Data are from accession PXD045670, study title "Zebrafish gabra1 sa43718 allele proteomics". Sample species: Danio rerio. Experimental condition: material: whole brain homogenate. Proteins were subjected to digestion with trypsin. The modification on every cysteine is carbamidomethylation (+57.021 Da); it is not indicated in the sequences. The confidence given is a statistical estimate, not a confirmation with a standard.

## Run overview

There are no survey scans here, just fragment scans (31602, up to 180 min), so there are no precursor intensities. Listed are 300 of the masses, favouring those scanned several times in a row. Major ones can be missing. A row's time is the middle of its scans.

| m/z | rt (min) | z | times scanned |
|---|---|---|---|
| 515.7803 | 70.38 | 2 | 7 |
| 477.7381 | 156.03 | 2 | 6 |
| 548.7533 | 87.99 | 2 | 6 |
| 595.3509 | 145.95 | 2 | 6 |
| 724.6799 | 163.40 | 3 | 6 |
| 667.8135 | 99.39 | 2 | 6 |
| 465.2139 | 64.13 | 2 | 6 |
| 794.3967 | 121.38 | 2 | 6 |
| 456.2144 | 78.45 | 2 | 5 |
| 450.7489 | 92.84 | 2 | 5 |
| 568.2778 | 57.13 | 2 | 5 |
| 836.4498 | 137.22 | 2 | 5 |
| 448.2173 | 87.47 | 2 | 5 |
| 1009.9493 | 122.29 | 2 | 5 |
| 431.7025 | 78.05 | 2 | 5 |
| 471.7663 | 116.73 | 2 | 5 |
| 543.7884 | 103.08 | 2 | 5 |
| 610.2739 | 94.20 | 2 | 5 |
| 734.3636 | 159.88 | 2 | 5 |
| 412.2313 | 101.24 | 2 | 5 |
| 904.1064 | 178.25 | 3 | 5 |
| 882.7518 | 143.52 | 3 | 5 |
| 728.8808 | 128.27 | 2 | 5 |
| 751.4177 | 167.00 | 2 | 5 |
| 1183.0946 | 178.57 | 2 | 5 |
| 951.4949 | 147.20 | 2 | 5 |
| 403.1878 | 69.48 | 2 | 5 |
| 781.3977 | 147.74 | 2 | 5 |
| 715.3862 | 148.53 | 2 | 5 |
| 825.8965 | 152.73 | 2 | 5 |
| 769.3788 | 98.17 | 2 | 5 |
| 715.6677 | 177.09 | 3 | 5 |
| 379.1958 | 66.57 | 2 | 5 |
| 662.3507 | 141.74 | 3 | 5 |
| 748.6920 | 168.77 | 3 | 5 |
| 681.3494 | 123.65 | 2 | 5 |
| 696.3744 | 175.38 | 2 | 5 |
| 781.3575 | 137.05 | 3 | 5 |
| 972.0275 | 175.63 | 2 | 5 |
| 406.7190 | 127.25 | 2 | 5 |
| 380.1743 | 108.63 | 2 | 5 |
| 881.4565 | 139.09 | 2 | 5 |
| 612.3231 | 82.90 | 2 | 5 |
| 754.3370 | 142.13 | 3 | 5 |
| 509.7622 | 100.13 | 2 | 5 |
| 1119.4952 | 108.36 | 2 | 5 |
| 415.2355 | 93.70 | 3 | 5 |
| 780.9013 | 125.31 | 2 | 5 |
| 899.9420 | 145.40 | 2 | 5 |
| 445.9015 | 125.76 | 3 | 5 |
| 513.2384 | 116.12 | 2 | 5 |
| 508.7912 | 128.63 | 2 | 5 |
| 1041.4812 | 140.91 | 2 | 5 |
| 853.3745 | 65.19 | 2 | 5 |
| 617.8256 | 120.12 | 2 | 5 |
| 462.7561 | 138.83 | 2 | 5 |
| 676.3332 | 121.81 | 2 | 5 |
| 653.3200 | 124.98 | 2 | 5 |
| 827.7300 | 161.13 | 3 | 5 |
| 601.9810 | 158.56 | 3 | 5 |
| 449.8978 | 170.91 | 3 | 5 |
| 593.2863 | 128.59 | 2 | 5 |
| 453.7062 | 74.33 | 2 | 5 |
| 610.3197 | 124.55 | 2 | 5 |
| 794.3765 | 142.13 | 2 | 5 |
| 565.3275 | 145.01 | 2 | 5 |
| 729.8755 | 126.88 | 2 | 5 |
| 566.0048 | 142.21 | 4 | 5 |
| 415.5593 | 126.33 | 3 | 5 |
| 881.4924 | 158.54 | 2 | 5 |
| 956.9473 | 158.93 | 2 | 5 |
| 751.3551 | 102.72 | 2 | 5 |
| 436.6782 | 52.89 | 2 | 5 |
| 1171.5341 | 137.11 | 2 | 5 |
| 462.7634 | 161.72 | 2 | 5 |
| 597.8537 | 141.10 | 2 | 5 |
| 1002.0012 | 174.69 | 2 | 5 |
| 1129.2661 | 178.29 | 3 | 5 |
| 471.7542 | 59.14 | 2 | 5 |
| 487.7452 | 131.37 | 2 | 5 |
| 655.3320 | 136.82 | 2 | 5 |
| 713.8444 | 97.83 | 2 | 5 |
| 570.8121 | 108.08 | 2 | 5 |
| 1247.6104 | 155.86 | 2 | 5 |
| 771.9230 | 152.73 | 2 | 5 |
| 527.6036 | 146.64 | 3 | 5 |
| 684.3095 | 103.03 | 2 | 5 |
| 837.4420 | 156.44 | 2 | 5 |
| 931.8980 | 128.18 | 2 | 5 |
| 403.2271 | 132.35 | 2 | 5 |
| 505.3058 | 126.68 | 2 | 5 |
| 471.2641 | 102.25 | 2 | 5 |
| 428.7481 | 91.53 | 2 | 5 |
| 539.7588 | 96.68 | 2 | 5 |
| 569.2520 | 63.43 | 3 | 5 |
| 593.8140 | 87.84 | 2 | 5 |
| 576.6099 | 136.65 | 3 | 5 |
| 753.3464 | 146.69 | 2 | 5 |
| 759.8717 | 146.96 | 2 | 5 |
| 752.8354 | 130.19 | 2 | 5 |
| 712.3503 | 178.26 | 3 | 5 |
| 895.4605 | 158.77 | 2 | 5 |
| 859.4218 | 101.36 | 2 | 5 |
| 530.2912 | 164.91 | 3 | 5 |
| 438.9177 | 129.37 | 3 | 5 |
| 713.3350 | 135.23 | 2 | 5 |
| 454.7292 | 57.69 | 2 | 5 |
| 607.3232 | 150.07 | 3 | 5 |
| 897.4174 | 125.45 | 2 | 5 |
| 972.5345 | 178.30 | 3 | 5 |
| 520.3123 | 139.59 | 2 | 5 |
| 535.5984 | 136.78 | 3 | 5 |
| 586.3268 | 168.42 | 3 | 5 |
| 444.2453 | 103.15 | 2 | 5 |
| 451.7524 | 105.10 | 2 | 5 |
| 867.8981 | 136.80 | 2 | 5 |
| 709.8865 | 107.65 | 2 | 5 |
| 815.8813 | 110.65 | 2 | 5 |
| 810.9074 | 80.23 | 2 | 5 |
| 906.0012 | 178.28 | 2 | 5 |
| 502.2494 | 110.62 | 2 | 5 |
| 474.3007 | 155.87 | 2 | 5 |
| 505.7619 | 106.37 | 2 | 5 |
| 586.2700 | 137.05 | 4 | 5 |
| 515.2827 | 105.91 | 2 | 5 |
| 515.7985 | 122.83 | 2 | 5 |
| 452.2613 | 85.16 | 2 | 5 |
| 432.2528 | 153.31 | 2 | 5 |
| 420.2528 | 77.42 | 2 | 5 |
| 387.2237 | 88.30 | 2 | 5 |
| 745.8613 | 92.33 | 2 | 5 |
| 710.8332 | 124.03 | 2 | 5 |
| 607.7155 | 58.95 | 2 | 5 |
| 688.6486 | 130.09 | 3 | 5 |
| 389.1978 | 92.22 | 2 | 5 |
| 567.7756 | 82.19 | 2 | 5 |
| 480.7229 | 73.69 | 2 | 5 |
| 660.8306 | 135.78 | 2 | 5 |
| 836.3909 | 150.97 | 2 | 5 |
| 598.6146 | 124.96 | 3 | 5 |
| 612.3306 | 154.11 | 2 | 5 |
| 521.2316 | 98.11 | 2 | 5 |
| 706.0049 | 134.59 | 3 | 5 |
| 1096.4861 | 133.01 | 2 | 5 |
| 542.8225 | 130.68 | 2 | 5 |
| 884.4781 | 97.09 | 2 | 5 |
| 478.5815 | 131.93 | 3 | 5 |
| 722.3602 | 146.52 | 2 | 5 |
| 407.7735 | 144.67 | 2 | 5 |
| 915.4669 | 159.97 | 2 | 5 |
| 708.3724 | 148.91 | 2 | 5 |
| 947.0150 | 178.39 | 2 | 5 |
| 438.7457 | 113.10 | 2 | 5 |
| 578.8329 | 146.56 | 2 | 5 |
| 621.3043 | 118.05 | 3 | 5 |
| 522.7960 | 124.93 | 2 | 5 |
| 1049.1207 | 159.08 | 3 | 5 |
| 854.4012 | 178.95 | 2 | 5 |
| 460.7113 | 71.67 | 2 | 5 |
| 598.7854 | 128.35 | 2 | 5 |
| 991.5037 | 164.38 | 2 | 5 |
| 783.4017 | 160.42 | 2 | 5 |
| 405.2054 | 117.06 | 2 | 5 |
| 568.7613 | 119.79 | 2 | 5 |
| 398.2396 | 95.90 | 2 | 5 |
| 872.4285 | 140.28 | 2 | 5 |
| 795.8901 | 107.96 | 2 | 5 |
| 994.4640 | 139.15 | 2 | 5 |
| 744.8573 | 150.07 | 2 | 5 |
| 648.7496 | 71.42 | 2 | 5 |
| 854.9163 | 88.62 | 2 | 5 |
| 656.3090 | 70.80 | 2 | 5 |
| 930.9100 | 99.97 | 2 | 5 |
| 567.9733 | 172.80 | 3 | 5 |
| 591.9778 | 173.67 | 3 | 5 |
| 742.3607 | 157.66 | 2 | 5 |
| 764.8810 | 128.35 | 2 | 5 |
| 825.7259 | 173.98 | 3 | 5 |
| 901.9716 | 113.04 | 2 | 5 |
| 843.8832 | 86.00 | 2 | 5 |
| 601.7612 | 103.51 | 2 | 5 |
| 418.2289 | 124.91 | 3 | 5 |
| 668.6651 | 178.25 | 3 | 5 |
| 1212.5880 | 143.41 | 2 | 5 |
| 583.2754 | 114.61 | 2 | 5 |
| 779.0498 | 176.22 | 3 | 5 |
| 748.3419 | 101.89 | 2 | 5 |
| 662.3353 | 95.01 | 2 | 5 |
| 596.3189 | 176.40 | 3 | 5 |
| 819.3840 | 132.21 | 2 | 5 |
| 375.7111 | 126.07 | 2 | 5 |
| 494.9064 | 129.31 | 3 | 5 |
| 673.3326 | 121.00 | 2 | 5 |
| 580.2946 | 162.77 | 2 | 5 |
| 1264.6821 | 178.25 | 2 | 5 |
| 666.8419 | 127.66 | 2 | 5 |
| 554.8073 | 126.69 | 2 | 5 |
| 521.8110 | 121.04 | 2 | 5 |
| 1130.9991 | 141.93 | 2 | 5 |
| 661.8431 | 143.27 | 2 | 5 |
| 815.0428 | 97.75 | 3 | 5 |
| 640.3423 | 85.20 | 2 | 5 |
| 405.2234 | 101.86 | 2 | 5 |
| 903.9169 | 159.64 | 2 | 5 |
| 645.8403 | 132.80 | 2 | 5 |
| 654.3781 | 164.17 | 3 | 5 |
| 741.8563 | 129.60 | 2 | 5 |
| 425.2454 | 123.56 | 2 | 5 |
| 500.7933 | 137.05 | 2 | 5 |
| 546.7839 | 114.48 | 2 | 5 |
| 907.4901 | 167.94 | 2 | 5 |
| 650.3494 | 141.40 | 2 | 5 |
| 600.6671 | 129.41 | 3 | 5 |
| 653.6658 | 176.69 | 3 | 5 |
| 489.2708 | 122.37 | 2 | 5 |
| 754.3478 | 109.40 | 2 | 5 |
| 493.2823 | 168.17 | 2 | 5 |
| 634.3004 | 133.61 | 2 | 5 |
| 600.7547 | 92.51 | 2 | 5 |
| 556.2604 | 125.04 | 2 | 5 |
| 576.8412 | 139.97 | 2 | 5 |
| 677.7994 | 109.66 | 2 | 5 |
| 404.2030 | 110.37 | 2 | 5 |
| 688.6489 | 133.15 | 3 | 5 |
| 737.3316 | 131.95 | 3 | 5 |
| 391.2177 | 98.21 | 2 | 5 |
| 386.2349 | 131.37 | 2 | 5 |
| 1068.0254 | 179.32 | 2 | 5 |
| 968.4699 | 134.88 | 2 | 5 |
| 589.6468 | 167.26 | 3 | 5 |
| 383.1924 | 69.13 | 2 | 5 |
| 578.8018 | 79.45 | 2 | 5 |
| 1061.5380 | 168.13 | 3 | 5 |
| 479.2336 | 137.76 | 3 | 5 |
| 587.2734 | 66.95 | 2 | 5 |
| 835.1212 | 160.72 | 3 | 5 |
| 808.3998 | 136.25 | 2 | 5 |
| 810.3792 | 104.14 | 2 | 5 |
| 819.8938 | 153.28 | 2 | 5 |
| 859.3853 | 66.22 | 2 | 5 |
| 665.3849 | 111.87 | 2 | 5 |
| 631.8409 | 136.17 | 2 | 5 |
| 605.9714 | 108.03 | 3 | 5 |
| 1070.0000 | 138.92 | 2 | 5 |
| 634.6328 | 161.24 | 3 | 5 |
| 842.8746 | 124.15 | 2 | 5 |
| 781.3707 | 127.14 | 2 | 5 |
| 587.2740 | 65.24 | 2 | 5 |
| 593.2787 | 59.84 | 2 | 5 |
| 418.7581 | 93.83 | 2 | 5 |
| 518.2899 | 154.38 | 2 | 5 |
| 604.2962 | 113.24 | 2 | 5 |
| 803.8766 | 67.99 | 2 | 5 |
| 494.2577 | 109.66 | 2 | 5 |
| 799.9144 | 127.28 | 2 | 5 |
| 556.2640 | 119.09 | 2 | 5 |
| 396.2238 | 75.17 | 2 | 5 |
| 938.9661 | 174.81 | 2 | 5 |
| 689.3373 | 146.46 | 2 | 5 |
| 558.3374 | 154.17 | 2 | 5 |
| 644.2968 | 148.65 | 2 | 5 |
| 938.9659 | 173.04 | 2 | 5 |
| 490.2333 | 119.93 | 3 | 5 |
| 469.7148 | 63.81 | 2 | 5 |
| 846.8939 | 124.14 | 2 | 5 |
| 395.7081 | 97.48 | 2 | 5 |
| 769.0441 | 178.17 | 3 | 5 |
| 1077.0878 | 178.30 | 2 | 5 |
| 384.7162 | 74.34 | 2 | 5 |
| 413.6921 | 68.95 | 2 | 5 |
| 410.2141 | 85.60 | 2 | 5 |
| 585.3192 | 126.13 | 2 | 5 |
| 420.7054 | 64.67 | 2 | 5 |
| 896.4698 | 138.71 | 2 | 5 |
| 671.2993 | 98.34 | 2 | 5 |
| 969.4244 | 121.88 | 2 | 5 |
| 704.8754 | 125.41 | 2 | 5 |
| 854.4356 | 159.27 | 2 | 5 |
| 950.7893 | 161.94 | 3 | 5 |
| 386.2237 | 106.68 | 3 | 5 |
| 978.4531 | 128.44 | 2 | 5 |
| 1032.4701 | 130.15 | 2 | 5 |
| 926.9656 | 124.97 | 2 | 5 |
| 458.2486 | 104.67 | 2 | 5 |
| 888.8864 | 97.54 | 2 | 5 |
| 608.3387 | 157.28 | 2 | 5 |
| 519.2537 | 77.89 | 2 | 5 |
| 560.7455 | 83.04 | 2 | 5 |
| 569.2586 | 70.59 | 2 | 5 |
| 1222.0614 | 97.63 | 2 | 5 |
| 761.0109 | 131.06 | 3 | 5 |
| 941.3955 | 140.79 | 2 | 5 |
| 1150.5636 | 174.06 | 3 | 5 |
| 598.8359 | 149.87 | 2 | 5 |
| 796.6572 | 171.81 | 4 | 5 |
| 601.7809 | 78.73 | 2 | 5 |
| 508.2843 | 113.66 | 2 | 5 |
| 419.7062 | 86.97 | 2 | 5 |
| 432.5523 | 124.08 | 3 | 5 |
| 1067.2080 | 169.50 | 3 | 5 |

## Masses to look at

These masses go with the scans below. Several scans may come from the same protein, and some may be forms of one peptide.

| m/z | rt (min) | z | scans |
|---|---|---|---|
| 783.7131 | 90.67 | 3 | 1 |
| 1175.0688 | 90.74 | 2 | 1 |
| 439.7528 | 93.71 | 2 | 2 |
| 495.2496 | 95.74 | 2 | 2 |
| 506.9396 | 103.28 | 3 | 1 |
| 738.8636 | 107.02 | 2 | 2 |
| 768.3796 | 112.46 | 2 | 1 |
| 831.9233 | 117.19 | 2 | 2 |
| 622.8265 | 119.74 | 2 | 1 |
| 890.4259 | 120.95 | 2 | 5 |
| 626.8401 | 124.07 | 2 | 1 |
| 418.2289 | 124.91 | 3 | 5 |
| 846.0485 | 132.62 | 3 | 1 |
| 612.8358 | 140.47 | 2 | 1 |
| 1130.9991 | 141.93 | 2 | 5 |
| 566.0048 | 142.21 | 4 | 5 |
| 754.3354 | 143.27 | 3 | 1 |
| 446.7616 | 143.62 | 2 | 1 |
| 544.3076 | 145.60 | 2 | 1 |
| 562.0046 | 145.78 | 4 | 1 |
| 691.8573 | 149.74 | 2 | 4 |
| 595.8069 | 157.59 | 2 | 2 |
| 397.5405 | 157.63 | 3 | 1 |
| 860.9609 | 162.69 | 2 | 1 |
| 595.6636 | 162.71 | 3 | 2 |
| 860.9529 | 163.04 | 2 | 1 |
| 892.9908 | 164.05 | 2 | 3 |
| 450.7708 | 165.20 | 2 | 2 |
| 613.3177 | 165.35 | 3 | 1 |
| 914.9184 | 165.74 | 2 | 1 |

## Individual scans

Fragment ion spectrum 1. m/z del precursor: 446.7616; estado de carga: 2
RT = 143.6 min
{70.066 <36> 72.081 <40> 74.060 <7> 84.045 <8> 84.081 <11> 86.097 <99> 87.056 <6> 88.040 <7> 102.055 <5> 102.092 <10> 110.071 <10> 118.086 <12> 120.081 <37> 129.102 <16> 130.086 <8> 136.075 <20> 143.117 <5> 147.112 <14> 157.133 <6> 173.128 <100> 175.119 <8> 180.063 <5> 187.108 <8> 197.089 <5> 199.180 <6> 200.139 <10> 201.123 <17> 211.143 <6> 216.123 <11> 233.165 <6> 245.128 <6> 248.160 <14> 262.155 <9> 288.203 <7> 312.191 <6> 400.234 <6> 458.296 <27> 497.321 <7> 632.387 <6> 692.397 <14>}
Possible sequences:
#1 SISFPLTK (99%)
Protein: CAAX prenyl protease (zmpste24, Q802Z1)
Interpreted peaks: 147.112 y1, 248.160 y2, 458.296 y4, 692.397 y6, 201.123 b2, 129.102 y1-H2O, 130.086 y1-NH3, 173.128 a2, 211.143 int. PL, 245.128 int. FP, 312.191 int. PLT, 70.066 immonium P, 74.060 immonium T, 84.081 immonium K-NH3, 86.097 immonium L/I, 120.081 immonium F

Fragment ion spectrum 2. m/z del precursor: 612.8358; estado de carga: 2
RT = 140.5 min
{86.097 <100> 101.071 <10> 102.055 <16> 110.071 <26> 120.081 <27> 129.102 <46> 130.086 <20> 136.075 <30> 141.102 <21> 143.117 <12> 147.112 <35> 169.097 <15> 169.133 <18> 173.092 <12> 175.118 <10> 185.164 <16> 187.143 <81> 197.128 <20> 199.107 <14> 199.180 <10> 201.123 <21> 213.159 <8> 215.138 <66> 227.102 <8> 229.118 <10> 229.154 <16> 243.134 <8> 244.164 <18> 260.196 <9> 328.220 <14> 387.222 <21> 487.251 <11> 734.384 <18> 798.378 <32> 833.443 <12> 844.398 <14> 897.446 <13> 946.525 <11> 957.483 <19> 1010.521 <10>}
Possible sequences:
#1 TLLVYNM[+15.9949]NLK (99%)
Protein: THO complex subunit 7 homolog (thoc7, Q6DGZ3)
Interpreted peaks: 147.112 y1, 260.196 y2, 798.378 y6, 897.446 y7, 1010.521 y8, 215.138 b2, 328.220 b3, 129.102 y1-H2O, 130.086 y1-NH3, 734.384 y6-CH4SO, 833.443 y7-CH4SO, 197.128 b2-H2O, 187.143 a2, 185.164 int. LV-CO, 213.159 int. LV, 86.097 immonium L/I, 136.075 immonium Y

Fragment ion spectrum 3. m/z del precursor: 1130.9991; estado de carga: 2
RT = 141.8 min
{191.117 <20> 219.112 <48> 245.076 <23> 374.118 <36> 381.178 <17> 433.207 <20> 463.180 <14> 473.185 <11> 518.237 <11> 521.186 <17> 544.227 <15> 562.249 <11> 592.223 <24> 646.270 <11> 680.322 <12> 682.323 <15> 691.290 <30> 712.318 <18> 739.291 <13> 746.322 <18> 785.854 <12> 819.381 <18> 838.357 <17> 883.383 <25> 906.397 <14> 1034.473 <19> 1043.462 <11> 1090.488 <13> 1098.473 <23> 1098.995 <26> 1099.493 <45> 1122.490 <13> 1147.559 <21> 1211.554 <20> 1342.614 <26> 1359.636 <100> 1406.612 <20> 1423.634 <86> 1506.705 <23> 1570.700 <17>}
Possible sequences:
#1 FAVDEEFPDLSQHNNHM[+15.9949]SK (99%)
Protein: creatine kinase (ckmb, A8E5L0)
Interpreted peaks: 381.178 y3, 518.237 y4, 746.322 y6, 883.383 y7, 1098.473 y9, 1211.554 y10, 1423.634 y12, 712.318 y12^2, 1570.700 y13, 785.854 y13^2, 219.112 b2, 433.207 b4, 562.249 b5, 691.290 b6, 838.357 b7, 682.323 y6-CH4SO, 819.381 y7-CH4SO, 1034.473 y9-CH4SO, 1147.559 y10-CH4SO, 1359.636 y12-CH4SO, 1406.612 y12-NH3, 680.322 y12-CH4SO^2, 1506.705 y13-CH4SO, 191.117 a2, 1098.995 prec-CH4SO^2, 1122.490 prec-NH3^2, 245.076 int. DE, 374.118 int. DEE, 473.185 int. VDEE, 521.186 int. DEEF, 1099.493 prec-CH4SO^2 iso1

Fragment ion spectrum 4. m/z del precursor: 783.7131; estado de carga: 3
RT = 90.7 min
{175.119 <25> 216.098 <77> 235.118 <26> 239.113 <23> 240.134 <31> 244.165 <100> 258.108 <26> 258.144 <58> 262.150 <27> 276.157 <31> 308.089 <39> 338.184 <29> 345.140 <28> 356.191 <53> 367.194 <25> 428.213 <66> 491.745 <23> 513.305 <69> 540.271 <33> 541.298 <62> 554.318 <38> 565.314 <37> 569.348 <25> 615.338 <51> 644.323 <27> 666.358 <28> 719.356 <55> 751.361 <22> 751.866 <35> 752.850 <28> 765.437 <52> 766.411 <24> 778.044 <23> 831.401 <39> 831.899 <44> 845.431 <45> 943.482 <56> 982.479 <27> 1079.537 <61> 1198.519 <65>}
Possible sequences:
#1 SQSQEKPAESPTPHTEPIEEK (90%)
Protein: Band 4.1-like protein 2 isoform X1 (wu:fi46h04, A0AC58I782)
Interpreted peaks: 276.157 y2, 615.338 y5, 845.431 y7, 982.479 y8, 491.745 y8^2, 1079.537 y9, 540.271 y9^2, 831.401 y15^2, 216.098 b2, 752.850 b14^2, 258.144 y2-H2O, 778.044 prec-NH3^3, 345.140 int. SQE, 831.899 y15^2 iso1

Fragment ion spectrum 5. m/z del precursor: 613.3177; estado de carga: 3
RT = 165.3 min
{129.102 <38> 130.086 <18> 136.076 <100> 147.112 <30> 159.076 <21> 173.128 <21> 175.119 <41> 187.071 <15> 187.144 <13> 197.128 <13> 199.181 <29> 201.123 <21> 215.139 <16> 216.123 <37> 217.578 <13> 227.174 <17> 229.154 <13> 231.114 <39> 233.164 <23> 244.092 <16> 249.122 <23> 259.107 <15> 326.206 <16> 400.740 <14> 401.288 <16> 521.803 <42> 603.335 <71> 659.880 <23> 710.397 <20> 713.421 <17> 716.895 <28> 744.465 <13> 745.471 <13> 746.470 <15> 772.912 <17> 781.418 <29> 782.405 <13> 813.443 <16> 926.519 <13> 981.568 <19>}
Possible sequences:
#1 EFENLYIENLELRR (99%)
Protein: WD repeat-containing protein 37 (wdr37, A0A8M3AVV6)
Interpreted peaks: 175.119 y1, 400.740 y6^2, 521.803 y8^2, 603.335 y9^2, 659.880 y10^2, 716.895 y11^2, 781.418 y12^2, 772.912 y12-NH3^2, 259.107 b2-H2O, 249.122 a2, 244.092 int. EN, 136.076 immonium Y

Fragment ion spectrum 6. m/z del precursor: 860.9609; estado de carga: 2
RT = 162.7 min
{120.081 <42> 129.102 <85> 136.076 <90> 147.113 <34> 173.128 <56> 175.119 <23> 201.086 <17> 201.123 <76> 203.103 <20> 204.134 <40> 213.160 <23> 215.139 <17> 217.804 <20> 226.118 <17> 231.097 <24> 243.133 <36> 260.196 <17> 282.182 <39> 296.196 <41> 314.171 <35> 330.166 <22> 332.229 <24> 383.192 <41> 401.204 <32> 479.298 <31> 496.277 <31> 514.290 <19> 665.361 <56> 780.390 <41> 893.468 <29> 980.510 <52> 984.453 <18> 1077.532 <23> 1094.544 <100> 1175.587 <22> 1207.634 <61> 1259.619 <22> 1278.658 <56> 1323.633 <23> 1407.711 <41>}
Possible sequences:
#1 LSIEALNSLDGEFKGK (99%)
Protein: creatine kinase (ckmb, A8E5L0)
Interpreted peaks: 147.113 y1, 204.134 y2, 332.229 y3, 479.298 y4, 665.361 y6, 780.390 y7, 893.468 y8, 980.510 y9, 1094.544 y10, 1207.634 y11, 1278.658 y12, 1407.711 y13, 201.123 b2, 514.290 b5, 129.102 y1-H2O, 1077.532 y10-NH3, 296.196 b3-H2O, 496.277 b5-H2O, 173.128 a2, 201.086 int. EA, 215.139 int. IE-CO, 243.133 int. IE, 314.171 int. IEA, 330.166 int. SIE, 401.204 int. SIEA, 120.081 immonium F

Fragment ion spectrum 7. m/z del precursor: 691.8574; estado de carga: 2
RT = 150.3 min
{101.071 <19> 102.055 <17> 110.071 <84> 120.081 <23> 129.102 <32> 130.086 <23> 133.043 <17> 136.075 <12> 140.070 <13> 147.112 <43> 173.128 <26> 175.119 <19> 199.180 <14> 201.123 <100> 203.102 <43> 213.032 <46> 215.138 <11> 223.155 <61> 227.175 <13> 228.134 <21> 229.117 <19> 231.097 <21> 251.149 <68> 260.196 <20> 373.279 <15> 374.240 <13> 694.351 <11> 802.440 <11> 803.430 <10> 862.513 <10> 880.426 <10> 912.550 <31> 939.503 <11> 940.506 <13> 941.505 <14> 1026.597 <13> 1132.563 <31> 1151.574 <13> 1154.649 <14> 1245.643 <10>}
Possible sequences:
#1 HLTDLNWENLK (99%)
Protein: creatine kinase (ckmb, A8E5L0)
Interpreted peaks: 147.112 y1, 260.196 y2, 374.240 y3, 1132.563 y9, 1245.643 y10, 251.149 b2, 694.351 b6, 880.426 b7, 129.102 y1-H2O, 130.086 y1-NH3, 223.155 a2, 102.055 immonium E, 110.071 immonium H

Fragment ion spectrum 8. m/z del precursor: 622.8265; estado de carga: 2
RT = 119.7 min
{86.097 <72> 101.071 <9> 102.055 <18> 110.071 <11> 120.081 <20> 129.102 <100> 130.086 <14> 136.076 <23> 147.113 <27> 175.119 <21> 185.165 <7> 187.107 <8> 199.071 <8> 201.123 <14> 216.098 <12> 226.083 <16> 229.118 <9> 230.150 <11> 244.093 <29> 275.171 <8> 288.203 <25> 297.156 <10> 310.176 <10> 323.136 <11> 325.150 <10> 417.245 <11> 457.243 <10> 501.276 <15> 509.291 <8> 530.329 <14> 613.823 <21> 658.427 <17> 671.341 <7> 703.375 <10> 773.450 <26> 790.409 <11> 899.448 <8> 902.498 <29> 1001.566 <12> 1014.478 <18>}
Possible sequences:
#1 ENVEDKLELR (99%)
Protein: THO complex subunit 7 homolog (thoc7, Q6DGZ3)
Interpreted peaks: 175.119 y1, 288.203 y2, 417.245 y3, 530.329 y4, 658.427 y5, 773.450 y6, 902.498 y7, 1001.566 y8, 244.093 b2, 226.083 b2-H2O, 325.150 b3-H2O, 102.055 a1, 216.098 a2, 613.823 prec-H2O^2, 201.123 int. VE-CO, 229.118 int. VE, 86.097 immonium L/I

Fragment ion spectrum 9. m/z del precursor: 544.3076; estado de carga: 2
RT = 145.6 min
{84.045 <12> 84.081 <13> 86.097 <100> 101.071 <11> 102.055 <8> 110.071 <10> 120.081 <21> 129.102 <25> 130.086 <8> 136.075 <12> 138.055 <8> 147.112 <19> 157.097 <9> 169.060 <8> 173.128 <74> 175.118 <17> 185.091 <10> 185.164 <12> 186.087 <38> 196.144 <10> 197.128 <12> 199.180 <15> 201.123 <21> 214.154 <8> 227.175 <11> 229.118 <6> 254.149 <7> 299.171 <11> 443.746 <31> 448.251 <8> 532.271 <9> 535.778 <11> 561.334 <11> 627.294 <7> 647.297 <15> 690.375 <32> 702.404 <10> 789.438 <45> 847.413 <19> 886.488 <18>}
Possible sequences:
#1 ANIVEIVSSR (99%)
Protein: Enhancer of mRNA-decapping protein 4 (edc4, Q1LUT1)
Interpreted peaks: 175.118 y1, 448.251 y4, 561.334 y5, 690.375 y6, 789.438 y7, 186.087 b2, 299.171 b3, 169.060 b2-NH3, 84.045 immonium E-H2O, 86.097 immonium L/I, 102.055 immonium E

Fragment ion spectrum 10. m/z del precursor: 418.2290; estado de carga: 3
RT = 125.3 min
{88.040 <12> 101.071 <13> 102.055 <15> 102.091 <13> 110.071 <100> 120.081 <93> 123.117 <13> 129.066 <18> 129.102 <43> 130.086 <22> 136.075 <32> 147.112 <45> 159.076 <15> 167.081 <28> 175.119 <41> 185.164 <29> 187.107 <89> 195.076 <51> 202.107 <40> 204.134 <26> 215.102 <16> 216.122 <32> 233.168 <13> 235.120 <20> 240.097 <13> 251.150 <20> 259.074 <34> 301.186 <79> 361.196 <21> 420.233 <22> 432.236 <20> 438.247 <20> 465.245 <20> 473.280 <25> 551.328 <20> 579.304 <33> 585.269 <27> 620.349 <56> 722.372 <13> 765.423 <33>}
Possible sequences:
#1 QM[+15.9949]IVDVLHPGK (99%)
Protein: 40S ribosomal protein S24 (rps24, B7ZD34)
Interpreted peaks: 147.112 y1, 204.134 y2, 301.186 y3, 438.247 y4, 551.328 y5, 765.423 y7, 129.102 y1-H2O, 130.086 y1-NH3, 187.107 y2-NH3, 420.233 y4-H2O, 259.074 b2-NH3, 585.269 b5-H2O, 101.071 a1, 215.102 int. VD, 235.120 int. HP, 251.150 int. LH, 465.245 int. DVLH, 88.040 immonium D, 110.071 immonium H

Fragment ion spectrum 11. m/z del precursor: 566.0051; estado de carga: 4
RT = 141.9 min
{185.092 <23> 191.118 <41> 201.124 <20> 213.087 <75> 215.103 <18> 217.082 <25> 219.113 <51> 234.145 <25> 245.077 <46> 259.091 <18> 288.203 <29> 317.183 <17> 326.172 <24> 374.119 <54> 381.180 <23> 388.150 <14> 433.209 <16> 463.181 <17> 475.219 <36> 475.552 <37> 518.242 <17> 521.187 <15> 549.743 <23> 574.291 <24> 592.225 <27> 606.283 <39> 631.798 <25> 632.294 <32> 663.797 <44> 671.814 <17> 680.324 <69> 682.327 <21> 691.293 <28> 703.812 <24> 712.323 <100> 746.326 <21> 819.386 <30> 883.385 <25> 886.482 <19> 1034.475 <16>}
The same neutral mass as scan 3, at another charge and at about the same time. Recurring here: that scan's b2, b4, b6, y3, y4, y6, y7 and y12^2.
Possible sequences:
#1 FAVDEEFPDLSQHNNHM[+15.9949]SK (99%)
Protein: creatine kinase (ckmb, A8E5L0)
Interpreted peaks: 234.145 y2, 381.180 y3, 518.242 y4, 746.326 y6, 883.385 y7, 549.743 y9^2, 606.283 y10^2, 663.797 y11^2, 712.323 y12^2, 475.219 y12^3, 219.113 b2, 433.209 b4, 691.293 b6, 317.183 y3-CH4SO, 682.327 y6-CH4SO, 819.386 y7-CH4SO, 1034.475 y9-CH4SO, 631.798 y11-CH4SO^2, 680.324 y12-CH4SO^2, 703.812 y12-NH3^2, 191.118 a2, 185.092 int. PD-CO, 201.124 int. LS, 213.087 int. PD, 215.103 int. VD, 217.082 int. DE-CO, 245.077 int. DE, 259.091 int. EE, 326.172 int. PDL, 374.119 int. DEE, 521.187 int. DEEF, 475.552 y12^3 iso1, 632.294 y11-CH4SO^2 iso1

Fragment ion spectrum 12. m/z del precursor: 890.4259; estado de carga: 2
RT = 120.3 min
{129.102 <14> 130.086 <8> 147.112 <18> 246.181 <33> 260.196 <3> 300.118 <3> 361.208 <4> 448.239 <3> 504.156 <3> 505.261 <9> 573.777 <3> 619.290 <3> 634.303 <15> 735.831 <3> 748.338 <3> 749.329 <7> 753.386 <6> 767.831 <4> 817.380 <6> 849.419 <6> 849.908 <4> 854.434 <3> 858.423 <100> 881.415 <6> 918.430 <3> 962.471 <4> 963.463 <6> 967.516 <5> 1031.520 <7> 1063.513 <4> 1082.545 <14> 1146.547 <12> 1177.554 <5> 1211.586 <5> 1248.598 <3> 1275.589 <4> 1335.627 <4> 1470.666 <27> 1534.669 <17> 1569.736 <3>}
Possible sequences:
#1 LGLM[+15.9949]RDDTIDEGSDVK (99%)
Protein: Cytochrome b-c1 complex subunit 7 (uqcrb, Q4VBV1)
Interpreted peaks: 147.112 y1, 246.181 y2, 361.208 y3, 448.239 y4, 505.261 y5, 634.303 y6, 749.329 y7, 963.463 y9, 817.380 b7, 918.430 b8, 1031.520 b9, 1146.547 b10, 573.777 b10^2, 1275.589 b11, 1534.669 b14, 767.831 b14^2, 129.102 y1-H2O, 130.086 y1-NH3, 753.386 b7-CH4SO, 854.434 b8-CH4SO, 967.516 b9-CH4SO, 1082.545 b10-CH4SO, 1211.586 b11-CH4SO, 1470.666 b14-CH4SO, 1569.736 b15-CH4SO, 858.423 prec-CH4SO^2, 881.415 prec-H2O^2
Further peaks fit a co-eluting peptide: ESTESANTTIEDEDLK [z=2] - 260.196 y2, 619.290 y5, 748.338 y6, 962.471 y8, 1063.513 y9, 1177.554 y10, 1248.598 y11, 1335.627 y12

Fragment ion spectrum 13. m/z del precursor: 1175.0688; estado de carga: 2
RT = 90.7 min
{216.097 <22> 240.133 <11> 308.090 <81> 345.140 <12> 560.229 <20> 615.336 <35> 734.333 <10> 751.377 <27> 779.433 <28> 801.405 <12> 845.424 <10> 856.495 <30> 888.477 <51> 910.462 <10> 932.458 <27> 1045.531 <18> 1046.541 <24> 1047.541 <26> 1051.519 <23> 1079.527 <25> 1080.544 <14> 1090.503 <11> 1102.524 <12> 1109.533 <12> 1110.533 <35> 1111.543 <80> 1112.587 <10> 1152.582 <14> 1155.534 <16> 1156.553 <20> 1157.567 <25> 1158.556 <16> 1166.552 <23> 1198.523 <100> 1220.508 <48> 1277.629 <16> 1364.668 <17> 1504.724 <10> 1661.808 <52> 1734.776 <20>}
The same neutral mass as scan 4, at another charge and at about the same time. The peaks in common include that scan's b2, y5, y7 and y9.
Possible sequences:
#1 SQSQEKPAESPTPHTEPIEEK (90%)
Protein: Band 4.1-like protein 2 isoform X1 (wu:fi46h04, A0AC58I782)
Interpreted peaks: 615.336 y5, 845.424 y7, 1079.527 y9, 1277.629 y11, 1364.668 y12, 1661.808 y15, 216.097 b2, 560.229 b5, 1504.724 b14, 1734.776 b16, 1166.552 prec-NH3^2, 345.140 int. SQE

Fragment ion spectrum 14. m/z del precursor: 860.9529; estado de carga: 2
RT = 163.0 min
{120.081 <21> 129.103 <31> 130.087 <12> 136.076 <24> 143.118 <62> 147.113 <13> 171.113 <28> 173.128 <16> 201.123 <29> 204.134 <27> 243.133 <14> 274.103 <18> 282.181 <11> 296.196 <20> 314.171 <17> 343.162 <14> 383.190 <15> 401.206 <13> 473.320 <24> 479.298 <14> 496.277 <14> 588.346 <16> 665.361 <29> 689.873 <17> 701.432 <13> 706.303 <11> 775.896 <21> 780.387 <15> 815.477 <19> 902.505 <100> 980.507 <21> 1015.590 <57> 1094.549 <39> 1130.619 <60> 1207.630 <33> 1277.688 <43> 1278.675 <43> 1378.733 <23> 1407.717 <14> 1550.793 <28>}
The same precursor as scan 6 and at about the same time. Shared peaks include that scan's y4, y6, y7, y9, y10, y11, y12 and y13.
Possible sequences:
#1 LSIEALNSLDGEFKGK (90%)
Protein: creatine kinase (ckmb, A8E5L0)
Interpreted peaks: 147.113 y1, 204.134 y2, 479.298 y4, 665.361 y6, 780.387 y7, 980.507 y9, 1094.549 y10, 1207.630 y11, 1278.675 y12, 1407.717 y13, 201.123 b2, 129.103 y1-H2O, 130.087 y1-NH3, 296.196 b3-H2O, 496.277 b5-H2O, 173.128 a2, 314.171 int. IEA, 401.206 int. SIEA, 120.081 immonium F

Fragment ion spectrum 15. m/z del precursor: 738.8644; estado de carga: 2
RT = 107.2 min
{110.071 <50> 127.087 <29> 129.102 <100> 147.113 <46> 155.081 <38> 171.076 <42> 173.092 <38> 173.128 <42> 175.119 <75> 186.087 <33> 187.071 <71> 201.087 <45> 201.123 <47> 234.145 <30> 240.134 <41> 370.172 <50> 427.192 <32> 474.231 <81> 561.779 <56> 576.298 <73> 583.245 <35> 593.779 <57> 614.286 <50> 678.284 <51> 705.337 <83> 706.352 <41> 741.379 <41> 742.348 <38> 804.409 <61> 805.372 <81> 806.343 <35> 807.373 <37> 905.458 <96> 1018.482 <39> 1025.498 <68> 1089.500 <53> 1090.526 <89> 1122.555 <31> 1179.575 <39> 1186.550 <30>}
Possible sequences:
#1 LSGEGQTVEGGDLSK (99%)
Protein: WD repeat-containing protein 37 (wdr37, A0A8M3AVV6)
Interpreted peaks: 147.113 y1, 234.145 y2, 576.298 y6, 705.337 y7, 804.409 y8, 905.458 y9, 1090.526 y11, 201.123 b2, 129.102 y1-H2O, 240.134 b3-H2O, 173.128 a2

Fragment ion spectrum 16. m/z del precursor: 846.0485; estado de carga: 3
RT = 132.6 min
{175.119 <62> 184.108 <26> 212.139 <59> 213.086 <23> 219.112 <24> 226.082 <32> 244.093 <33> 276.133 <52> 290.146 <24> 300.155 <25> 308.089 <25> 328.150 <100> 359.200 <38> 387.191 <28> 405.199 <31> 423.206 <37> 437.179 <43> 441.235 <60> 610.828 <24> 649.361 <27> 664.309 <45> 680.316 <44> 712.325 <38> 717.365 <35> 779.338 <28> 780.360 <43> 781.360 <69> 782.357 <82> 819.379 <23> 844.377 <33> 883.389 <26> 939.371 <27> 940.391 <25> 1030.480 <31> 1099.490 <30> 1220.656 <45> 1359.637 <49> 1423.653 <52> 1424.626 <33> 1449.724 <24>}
Relative to scan 3, the neutral mass is about 275.14 Da heavier. Recurring here: scan 3's y7, y12 and y12^2.
Possible sequences:
#1 M[+15.9949]KFAVDEEFPDLSQHNNHM[+15.9949]SK (60%)
#2 another sequence or form (40%)
Protein: creatine kinase (ckmb, A8E5L0), if the peptide is right
Interpreted peaks: 883.389 y7, 1423.653 y12, 712.325 y12^2, 276.133 b2, 423.206 b3, 1359.637 y12-CH4SO, 212.139 b2-CH4SO, 405.199 b3-H2O, 819.379 b7-H2O

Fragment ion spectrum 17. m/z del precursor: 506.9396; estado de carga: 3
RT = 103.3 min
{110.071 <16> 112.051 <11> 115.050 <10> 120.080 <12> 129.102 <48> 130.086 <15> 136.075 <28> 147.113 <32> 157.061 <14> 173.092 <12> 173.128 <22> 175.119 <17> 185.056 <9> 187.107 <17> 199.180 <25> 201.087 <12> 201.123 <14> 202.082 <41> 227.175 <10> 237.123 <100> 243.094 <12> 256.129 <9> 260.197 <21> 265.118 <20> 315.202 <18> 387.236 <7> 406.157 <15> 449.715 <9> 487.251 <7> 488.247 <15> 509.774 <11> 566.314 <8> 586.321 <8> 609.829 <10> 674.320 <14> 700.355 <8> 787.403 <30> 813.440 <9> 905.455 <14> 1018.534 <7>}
Possible sequences:
#1 SNVSLLDQHQHLK (99%)
Protein: Probable ATP-dependent RNA helicase DDX41 (LOC108179221, A0AC58H8X8)
Interpreted peaks: 147.113 y1, 260.197 y2, 905.455 y7, 1018.534 y8, 509.774 y8^2, 566.314 y9^2, 609.829 y10^2, 202.082 b2, 129.102 y1-H2O, 130.086 y1-NH3, 185.056 b2-NH3, 110.071 immonium H
Further peaks fit a co-eluting peptide: AELNVGDPAK [z=2] - 201.087 b2, 315.202 y3, 487.251 y5, 586.321 y6, 700.355 y7, 813.440 y8

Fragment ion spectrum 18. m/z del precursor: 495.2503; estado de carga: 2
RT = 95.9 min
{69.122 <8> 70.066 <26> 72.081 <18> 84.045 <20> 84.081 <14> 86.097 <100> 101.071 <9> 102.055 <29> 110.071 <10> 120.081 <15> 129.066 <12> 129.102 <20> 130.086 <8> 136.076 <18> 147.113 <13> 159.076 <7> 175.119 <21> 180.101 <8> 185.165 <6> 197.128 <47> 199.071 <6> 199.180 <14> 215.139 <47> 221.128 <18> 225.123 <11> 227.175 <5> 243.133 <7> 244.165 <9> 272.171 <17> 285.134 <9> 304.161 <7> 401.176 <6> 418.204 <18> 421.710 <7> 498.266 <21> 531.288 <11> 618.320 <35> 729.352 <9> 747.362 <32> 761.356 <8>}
Possible sequences:
#1 EIESLNER (99%)
Protein: WD repeat-containing protein 37 (wdr37, A0A8M3AVV6)
Interpreted peaks: 175.119 y1, 304.161 y2, 418.204 y3, 531.288 y4, 618.320 y5, 747.362 y6, 243.133 b2, 401.176 y3-NH3, 729.352 y6-H2O, 225.123 b2-H2O, 102.055 a1, 215.139 a2, 84.045 immonium E-H2O, 86.097 immonium L/I

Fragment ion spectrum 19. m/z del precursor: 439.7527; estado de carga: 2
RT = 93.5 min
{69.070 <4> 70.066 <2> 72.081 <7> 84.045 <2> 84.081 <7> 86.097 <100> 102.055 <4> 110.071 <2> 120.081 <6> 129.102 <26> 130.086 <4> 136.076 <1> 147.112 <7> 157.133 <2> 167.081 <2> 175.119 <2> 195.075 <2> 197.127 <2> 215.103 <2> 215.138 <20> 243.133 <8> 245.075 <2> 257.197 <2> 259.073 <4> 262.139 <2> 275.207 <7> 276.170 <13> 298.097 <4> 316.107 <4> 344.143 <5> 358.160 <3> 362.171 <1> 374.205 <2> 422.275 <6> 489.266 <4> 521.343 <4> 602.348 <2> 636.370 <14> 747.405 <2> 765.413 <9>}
Possible sequences:
#1 IEDVFKK (98%)
Protein: creatine kinase (ckmb, A8E5L0)
Interpreted peaks: 147.112 y1, 275.207 y2, 422.275 y3, 521.343 y4, 636.370 y5, 765.413 y6, 243.133 b2, 358.160 b3, 129.102 y1-H2O, 130.086 y1-NH3, 257.197 y2-H2O, 747.405 y6-H2O, 374.205 y6-H2O^2, 215.138 a2, 215.103 int. DV, 245.075 int. ED, 276.170 int. FK, 344.143 int. EDV, 362.171 int. DVF, 72.081 immonium V, 84.045 immonium E-H2O, 84.081 immonium K-NH3, 86.097 immonium L/I, 102.055 immonium E, 120.081 immonium F

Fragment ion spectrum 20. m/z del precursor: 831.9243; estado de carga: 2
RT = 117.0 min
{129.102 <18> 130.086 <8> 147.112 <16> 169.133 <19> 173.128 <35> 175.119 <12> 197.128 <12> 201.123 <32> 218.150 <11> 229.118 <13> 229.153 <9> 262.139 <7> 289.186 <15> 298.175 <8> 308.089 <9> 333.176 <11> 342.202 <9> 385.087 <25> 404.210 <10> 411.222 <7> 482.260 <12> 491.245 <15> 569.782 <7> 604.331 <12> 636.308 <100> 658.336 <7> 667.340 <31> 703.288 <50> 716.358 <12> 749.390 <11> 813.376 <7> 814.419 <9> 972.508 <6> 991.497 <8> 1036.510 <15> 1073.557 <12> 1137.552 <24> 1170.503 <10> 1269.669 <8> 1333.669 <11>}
Possible sequences:
#1 SLEPVTGQM[+15.9949]NSTIAAK (90%)
Protein: Enhancer of mRNA-decapping protein 4 (edc4, Q1LUT1)
Interpreted peaks: 147.112 y1, 218.150 y2, 289.186 y3, 1036.510 y10, 1137.552 y11, 1333.669 y13, 667.340 y13^2, 201.123 b2, 129.102 y1-H2O, 130.086 y1-NH3, 972.508 y10-CH4SO, 1073.557 y11-CH4SO, 1269.669 y13-CH4SO, 658.336 y13-H2O^2, 173.128 a2, 298.175 int. PVT

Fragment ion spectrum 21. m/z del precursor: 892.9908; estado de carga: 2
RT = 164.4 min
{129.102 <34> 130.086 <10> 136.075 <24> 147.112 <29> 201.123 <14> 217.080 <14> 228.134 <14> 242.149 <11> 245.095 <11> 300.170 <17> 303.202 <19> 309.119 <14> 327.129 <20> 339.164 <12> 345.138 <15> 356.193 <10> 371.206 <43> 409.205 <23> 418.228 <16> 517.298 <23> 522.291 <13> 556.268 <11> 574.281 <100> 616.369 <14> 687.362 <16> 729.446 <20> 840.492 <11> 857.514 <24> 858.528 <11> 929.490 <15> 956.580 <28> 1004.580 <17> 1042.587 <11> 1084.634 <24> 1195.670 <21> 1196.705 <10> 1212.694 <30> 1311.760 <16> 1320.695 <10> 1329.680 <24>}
Possible sequences:
#1 LGSSEVQQVQLVVDGVK (99%)
Protein: creatine kinase (ckmb, A8E5L0)
Interpreted peaks: 147.112 y1, 303.202 y3, 418.228 y4, 517.298 y5, 616.369 y6, 729.446 y7, 857.514 y8, 956.580 y9, 1084.634 y10, 1212.694 y11, 1311.760 y12, 129.102 y1-H2O, 130.086 y1-NH3, 1195.670 y11-NH3, 356.193 int. VQQ
Further peaks fit a co-eluting peptide: ESQISAEIELLPTNDK [z=2] - 217.080 b2, 345.138 b3, 574.281 y5, 687.362 y6, 929.490 y8, 1329.680 y12

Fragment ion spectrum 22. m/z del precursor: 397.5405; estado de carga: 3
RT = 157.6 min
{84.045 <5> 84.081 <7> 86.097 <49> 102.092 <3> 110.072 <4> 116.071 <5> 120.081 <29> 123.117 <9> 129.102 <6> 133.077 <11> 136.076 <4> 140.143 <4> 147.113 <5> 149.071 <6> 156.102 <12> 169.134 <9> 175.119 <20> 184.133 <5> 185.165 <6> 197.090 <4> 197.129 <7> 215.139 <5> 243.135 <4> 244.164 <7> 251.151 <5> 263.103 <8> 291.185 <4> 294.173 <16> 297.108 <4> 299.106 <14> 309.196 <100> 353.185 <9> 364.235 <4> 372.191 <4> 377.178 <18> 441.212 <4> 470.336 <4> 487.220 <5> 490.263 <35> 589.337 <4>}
Possible sequences:
#1 ELFDPVISDR (99%)
Protein: creatine kinase (ckmb, A8E5L0)
Interpreted peaks: 175.119 y1, 377.178 y3, 490.263 y4, 589.337 y5, 243.135 b2, 372.191 b3-H2O, 487.220 b4-H2O, 215.139 a2, 84.045 immonium E-H2O, 86.097 immonium L/I, 120.081 immonium F

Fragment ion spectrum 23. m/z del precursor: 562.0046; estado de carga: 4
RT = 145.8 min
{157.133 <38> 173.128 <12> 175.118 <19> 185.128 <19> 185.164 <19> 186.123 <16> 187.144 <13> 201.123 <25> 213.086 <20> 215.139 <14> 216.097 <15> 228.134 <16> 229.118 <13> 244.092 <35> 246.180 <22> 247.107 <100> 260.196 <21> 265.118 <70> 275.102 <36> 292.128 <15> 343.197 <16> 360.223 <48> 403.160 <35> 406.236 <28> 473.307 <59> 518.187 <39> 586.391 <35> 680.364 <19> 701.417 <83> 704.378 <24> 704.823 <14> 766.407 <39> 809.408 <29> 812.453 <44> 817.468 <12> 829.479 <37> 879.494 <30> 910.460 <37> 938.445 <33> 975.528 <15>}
Possible sequences:
#1 FAVDEEFPDLSQHNNHMSK (60%)
#2 another sequence or form (40%)
Protein: creatine kinase (ckmb, A8E5L0), if the peptide is right
Interpreted peaks: nothing assigned
Further peaks fit a co-eluting peptide: EYQDLLNVK [z=2] - 246.180 y2, 360.223 y3, 473.307 y4, 586.391 y5, 701.417 y6, 829.479 y7

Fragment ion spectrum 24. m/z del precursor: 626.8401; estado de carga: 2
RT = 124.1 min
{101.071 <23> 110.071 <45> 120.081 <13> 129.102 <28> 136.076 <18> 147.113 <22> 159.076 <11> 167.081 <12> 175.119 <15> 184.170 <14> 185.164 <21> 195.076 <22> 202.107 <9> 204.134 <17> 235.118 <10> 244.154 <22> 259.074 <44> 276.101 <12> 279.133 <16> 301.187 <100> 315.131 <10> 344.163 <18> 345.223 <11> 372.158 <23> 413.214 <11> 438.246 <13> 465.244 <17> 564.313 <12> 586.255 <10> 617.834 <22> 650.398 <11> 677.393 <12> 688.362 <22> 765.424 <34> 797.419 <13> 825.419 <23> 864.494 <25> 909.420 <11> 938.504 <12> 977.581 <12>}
Same neutral mass as scan 10, at another charge. Recurring here: scan 10's y1, y2, y3, y4 and y7.
Possible sequences:
#1 QM[+15.9949]IVDVLHPGK (99%)
Protein: 40S ribosomal protein S24 (rps24, B7ZD34)
Interpreted peaks: 147.113 y1, 204.134 y2, 301.187 y3, 438.246 y4, 650.398 y6, 765.424 y7, 864.494 y8, 977.581 y9, 276.101 b2, 129.102 y1-H2O, 259.074 b2-NH3, 372.158 b3-NH3, 586.255 b5-NH3, 797.419 b7-H2O, 101.071 a1, 617.834 prec-H2O^2, 235.118 int. HP, 465.244 int. DVLH, 110.071 immonium H
Further peaks fit a co-eluting peptide: DAQLHLDDAVR [z=2] - 175.119 y1, 315.131 b3, 345.223 y3, 688.362 y6, 825.419 y7, 938.504 y8

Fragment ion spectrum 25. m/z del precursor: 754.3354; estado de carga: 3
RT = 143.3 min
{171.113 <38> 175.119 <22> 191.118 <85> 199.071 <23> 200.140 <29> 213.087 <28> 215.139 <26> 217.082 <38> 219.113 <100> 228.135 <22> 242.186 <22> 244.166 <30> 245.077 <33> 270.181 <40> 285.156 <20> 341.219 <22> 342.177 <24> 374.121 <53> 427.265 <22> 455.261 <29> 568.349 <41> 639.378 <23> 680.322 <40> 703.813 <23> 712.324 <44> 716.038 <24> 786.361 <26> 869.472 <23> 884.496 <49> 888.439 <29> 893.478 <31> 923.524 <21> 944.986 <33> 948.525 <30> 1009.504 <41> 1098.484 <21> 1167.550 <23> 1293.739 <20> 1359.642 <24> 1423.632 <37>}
Same neutral mass as scan 3, in a different charge state. The peaks in common include that scan's b2, y9, y12 and y12^2.
Possible sequences:
#1 FAVDEEFPDLSQHNNHM[+15.9949]SK (60%)
#2 another sequence or form (40%)
Protein: creatine kinase (ckmb, A8E5L0), if the peptide is right
Interpreted peaks: 1098.484 y9, 1423.632 y12, 712.324 y12^2, 219.113 b2, 1359.642 y12-CH4SO, 680.322 y12-CH4SO^2, 703.813 y12-NH3^2, 191.118 a2, 374.121 int. DEE

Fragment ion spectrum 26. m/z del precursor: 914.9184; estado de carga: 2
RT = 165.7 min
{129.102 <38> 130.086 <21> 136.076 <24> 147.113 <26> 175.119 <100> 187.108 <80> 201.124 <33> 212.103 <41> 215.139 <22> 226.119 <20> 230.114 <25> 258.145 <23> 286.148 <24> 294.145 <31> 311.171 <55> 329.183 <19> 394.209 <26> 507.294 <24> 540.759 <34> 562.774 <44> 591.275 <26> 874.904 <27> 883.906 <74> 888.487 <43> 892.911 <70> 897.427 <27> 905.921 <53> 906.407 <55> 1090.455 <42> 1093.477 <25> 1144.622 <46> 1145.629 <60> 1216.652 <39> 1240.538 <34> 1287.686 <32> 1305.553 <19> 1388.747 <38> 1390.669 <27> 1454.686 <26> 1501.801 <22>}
Possible sequences:
#1 NPVTIFSM[+15.9949]ATNEM[+15.9949]WR (60%)
#2 another sequence or form (40%)
Protein: Single-stranded DNA-binding protein, mitochondrial (ssbp1, B8A5I7), if the peptide is right
Interpreted peaks: 175.119 y1, 212.103 b2, 311.171 b3, 1093.477 y9-CH4SO, 1240.538 y10-CH4SO, 294.145 b3-NH3, 394.209 b4-H2O, 507.294 b5-H2O, 905.921 prec-H2O^2, 906.407 prec-NH3^2

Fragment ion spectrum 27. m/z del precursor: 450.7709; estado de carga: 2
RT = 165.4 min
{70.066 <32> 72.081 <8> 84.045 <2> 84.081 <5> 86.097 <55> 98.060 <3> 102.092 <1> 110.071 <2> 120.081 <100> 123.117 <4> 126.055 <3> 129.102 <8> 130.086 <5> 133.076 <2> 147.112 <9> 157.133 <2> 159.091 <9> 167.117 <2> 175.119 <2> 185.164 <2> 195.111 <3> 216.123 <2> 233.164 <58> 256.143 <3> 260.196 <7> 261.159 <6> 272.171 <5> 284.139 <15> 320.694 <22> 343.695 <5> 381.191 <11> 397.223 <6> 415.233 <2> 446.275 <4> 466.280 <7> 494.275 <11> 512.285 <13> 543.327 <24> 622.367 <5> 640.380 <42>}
Possible sequences:
#1 LFPPWIK (50%)
#2 FLPPWLK (25%)
#3 another sequence or form (25%)
Different peptides fit this precursor.
Interpreted peaks (first sequence): 147.112 y1, 260.196 y2, 446.275 y3, 543.327 y4, 272.171 y4^2, 640.380 y5, 320.694 y5^2, 261.159 b2, 129.102 y1-H2O, 130.086 y1-NH3, 233.164 a2, 167.117 int. PP-CO, 195.111 int. PP, 256.143 int. PW-CO, 284.139 int. PW, 381.191 int. PPW, 397.223 int. PWI, 494.275 int. PPWI, 70.066 immonium P, 84.081 immonium K-NH3, 86.097 immonium L/I, 120.081 immonium F, 159.091 immonium W

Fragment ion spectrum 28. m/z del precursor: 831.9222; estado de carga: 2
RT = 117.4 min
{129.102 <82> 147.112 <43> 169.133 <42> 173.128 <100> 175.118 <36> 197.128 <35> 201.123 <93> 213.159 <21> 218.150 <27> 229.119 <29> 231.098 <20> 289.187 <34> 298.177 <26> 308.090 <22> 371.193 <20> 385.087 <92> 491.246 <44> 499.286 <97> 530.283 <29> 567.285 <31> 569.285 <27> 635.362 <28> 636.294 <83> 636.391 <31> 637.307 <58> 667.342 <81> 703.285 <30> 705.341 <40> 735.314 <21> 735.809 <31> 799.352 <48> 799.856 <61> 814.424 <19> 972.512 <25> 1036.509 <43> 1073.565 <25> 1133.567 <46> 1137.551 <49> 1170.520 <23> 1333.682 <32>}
Same precursor as scan 20 and at about the same time. Shared peaks include that scan's b2, y1, y2, y3, y10, y11, y13 and y13^2.
Possible sequences:
#1 SLEPVTGQM[+15.9949]NSTIAAK (90%)
Protein: Enhancer of mRNA-decapping protein 4 (edc4, Q1LUT1)
Interpreted peaks: 147.112 y1, 218.150 y2, 289.187 y3, 1036.509 y10, 1137.551 y11, 569.285 y11^2, 1333.682 y13, 667.342 y13^2, 201.123 b2, 129.102 y1-H2O, 972.512 y10-CH4SO, 1073.565 y11-CH4SO, 173.128 a2, 298.177 int. PVT

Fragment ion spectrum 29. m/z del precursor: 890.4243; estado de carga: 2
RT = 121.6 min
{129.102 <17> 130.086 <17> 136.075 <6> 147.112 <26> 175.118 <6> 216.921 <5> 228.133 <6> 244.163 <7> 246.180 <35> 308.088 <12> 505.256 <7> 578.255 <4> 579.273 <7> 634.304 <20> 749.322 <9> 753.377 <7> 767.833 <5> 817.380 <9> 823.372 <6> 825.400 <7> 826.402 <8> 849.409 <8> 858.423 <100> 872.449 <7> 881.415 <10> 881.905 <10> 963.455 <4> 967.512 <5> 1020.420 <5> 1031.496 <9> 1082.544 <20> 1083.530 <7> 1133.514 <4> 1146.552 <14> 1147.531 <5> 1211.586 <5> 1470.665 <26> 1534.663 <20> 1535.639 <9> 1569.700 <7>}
Same precursor as scan 12. Recurring here: that scan's b14, b14^2, y1, y2, y5, y6, y7 and y9.
Possible sequences:
#1 LGLM[+15.9949]RDDTIDEGSDVK (90%)
Protein: Cytochrome b-c1 complex subunit 7 (uqcrb, Q4VBV1)
Interpreted peaks: 147.112 y1, 246.180 y2, 505.256 y5, 634.304 y6, 749.322 y7, 963.455 y9, 817.380 b7, 1031.496 b9, 1146.552 b10, 1534.663 b14, 767.833 b14^2, 129.102 y1-H2O, 130.086 y1-NH3, 967.512 b9-CH4SO, 1082.544 b10-CH4SO, 1211.586 b11-CH4SO, 1470.665 b14-CH4SO, 858.423 prec-CH4SO^2, 881.415 prec-H2O^2, 881.905 prec-NH3^2

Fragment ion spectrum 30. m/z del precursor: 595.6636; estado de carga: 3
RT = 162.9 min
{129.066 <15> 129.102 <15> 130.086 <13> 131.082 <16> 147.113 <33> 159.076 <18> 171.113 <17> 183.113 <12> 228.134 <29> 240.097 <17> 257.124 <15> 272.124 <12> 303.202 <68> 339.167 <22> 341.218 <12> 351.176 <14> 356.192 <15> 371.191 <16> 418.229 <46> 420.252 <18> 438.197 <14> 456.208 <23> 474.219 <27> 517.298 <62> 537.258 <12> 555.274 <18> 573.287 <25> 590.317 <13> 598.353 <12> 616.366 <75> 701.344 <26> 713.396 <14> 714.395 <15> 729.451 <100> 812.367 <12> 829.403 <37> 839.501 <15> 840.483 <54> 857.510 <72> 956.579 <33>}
The same neutral mass as scan 21, at another charge, but 2 min earlier. Shared peaks include scan 21's y1, y3, y4, y5, y6, y7, y8 and y9.
Possible sequences:
#1 LGSSEVQQVQLVVDGVK (99%)
Protein: creatine kinase (ckmb, A8E5L0)
Interpreted peaks: 147.113 y1, 303.202 y3, 418.229 y4, 517.298 y5, 616.366 y6, 729.451 y7, 857.510 y8, 956.579 y9, 171.113 b2, 474.219 b5, 573.287 b6, 701.344 b7, 829.403 b8, 129.102 y1-H2O, 130.086 y1-NH3, 598.353 y6-H2O, 839.501 y8-H2O, 840.483 y8-NH3, 420.252 y8-H2O^2, 456.208 b5-H2O, 555.274 b6-H2O, 228.134 int. VQ, 257.124 int. QQ, 272.124 int. VDG, 341.218 int. VQL, 356.192 int. VQQ, 371.191 int. VVDG

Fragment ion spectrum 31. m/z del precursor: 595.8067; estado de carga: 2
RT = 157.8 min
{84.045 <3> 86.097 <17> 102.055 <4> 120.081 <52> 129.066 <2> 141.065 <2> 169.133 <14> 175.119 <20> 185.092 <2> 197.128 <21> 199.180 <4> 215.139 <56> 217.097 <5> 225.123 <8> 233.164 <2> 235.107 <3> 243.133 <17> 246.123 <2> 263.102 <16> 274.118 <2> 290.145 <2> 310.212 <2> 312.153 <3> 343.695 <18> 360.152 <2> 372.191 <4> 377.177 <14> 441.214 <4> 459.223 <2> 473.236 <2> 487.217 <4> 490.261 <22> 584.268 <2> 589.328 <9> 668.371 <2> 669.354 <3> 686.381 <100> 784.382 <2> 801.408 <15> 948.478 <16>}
The same neutral mass as scan 22, in a different charge state and at about the same time. Shared peaks include that scan's b2, y1, y3, y4 and y5.
Possible sequences:
#1 ELFDPVISDR (99%)
Protein: creatine kinase (ckmb, A8E5L0)
Interpreted peaks: 175.119 y1, 290.145 y2, 377.177 y3, 490.261 y4, 589.328 y5, 686.381 y6, 343.695 y6^2, 801.408 y7, 948.478 y8, 243.133 b2, 360.152 y3-NH3, 473.236 y4-NH3, 668.371 y6-H2O, 669.354 y6-NH3, 784.382 y7-NH3, 225.123 b2-H2O, 372.191 b3-H2O, 487.217 b4-H2O, 584.268 b5-H2O, 102.055 a1, 215.139 a2, 169.133 int. PV-CO, 197.128 int. PV, 235.107 int. FD-CO, 263.102 int. FD, 310.212 int. PVI, 312.153 int. DPV, 459.223 int. FDPV, 84.045 immonium E-H2O, 86.097 immonium L/I, 120.081 immonium F

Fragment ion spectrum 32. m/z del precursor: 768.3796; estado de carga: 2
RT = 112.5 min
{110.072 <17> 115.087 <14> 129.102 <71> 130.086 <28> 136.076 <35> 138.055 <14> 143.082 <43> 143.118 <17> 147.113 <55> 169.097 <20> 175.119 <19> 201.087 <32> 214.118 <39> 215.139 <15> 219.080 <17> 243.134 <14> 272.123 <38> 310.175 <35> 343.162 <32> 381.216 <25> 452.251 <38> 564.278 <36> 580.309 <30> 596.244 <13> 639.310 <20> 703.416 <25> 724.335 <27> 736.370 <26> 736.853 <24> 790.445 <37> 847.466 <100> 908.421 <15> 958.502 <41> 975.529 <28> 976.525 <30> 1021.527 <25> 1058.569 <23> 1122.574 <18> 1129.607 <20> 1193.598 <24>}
Possible sequences:
#1 AAAEAM[+15.9949]QGPIQAAYK (99%)
Protein: Enhancer of mRNA-decapping protein 4 (edc4, Q1LUT1)
Interpreted peaks: 147.113 y1, 310.175 y2, 381.216 y3, 452.251 y4, 580.309 y5, 790.445 y7, 847.466 y8, 975.529 y9, 1193.598 y11, 143.082 b2, 214.118 b3, 343.162 b4, 129.102 y1-H2O, 130.086 y1-NH3, 958.502 y9-NH3, 1058.569 y10-CH4SO, 1129.607 y11-CH4SO, 115.087 a2, 201.087 int. AE, 219.080 int. AM[+15.9949], 272.123 int. AAE, 136.076 immonium Y, 976.525 y9 iso1

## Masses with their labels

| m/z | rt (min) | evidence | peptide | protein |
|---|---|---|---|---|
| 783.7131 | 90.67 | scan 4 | SQSQEKPAESPTPHTEPIEEK | wu:fi46h04 |
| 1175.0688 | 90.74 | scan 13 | SQSQEKPAESPTPHTEPIEEK | wu:fi46h04 |
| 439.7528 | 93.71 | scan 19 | IEDVFKK | ckmb |
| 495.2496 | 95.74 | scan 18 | EIESLNER | wdr37 |
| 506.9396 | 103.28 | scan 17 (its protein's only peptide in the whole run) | SNVSLLDQHQHLK | Probable ATP-dependent RNA helicase DDX41 (A0AC58H8X8) (rests on one peptide) |
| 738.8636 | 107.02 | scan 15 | LSGEGQTVEGGDLSK | wdr37 |
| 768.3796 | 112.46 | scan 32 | AAAEAM[+15.9949]QGPIQAAYK | edc4 |
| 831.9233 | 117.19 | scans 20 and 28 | SLEPVTGQM[+15.9949]NSTIAAK | edc4 |
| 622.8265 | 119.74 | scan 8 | ENVEDKLELR | thoc7 |
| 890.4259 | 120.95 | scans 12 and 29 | LGLM[+15.9949]RDDTIDEGSDVK | uqcrb |
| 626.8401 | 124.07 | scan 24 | QM[+15.9949]IVDVLHPGK | rps24 |
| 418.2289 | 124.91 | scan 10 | QM[+15.9949]IVDVLHPGK | rps24 |
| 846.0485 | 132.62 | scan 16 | M[+15.9949]KFAVDEEFPDLSQHNNHM[+15.9949]SK (uncertain) | ckmb, if the peptide is right |
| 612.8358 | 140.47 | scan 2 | TLLVYNM[+15.9949]NLK | thoc7 |
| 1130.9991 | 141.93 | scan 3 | FAVDEEFPDLSQHNNHM[+15.9949]SK | ckmb |
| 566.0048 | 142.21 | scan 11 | FAVDEEFPDLSQHNNHM[+15.9949]SK | ckmb |
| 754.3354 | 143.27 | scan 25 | FAVDEEFPDLSQHNNHM[+15.9949]SK (uncertain) | ckmb, if the peptide is right |
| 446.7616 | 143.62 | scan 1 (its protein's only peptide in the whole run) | SISFPLTK | zmpste24 (rests on one peptide) |
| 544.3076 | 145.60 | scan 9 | ANIVEIVSSR | edc4 |
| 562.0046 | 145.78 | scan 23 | FAVDEEFPDLSQHNNHMSK (uncertain) | ckmb, if the peptide is right |
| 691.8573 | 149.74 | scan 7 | HLTDLNWENLK | ckmb |
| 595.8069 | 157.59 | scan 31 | ELFDPVISDR | ckmb |
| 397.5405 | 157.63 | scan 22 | ELFDPVISDR | ckmb |
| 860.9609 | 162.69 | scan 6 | LSIEALNSLDGEFKGK | ckmb |
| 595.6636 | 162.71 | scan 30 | LGSSEVQQVQLVVDGVK | ckmb |
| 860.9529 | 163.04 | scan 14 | LSIEALNSLDGEFKGK | ckmb |
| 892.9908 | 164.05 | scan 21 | LGSSEVQQVQLVVDGVK | ckmb |
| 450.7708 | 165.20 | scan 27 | LFPPWIK (uncertain) | - |
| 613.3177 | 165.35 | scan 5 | EFENLYIENLELRR | wdr37 |
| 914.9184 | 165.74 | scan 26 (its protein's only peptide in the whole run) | NPVTIFSM[+15.9949]ATNEM[+15.9949]WR (uncertain) | ssbp1, if the peptide is right (rests on one peptide) |

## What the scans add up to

- Scans 2 and 8: 2 peptides of THO complex subunit 7 homolog (thoc7, Q6DGZ3). These scans cover residues 68-77 and 155-164 of its 202 residues.
- Scans 3, 6, 7, 11, 14, 19, 21, 22, 30 and 31: 6 peptides of creatine kinase (ckmb, A8E5L0). These scans cover residues 13-31, 86-95, 105-115, 156-171, 259-265 and 341-357 of its 380 residues. Scans 16, 23 and 25 may belong here too.
- Scans 5, 15 and 18: 3 peptides of WD repeat-containing protein 37 (wdr37, A0A8M3AVV6). These scans cover residues 68-104 of its 522 residues.
- Scans 9, 20, 28 and 32: 3 peptides of Enhancer of mRNA-decapping protein 4 (edc4, Q1LUT1). These scans cover residues 93-102, 1044-1059 and 1087-1101 of its 1384 residues.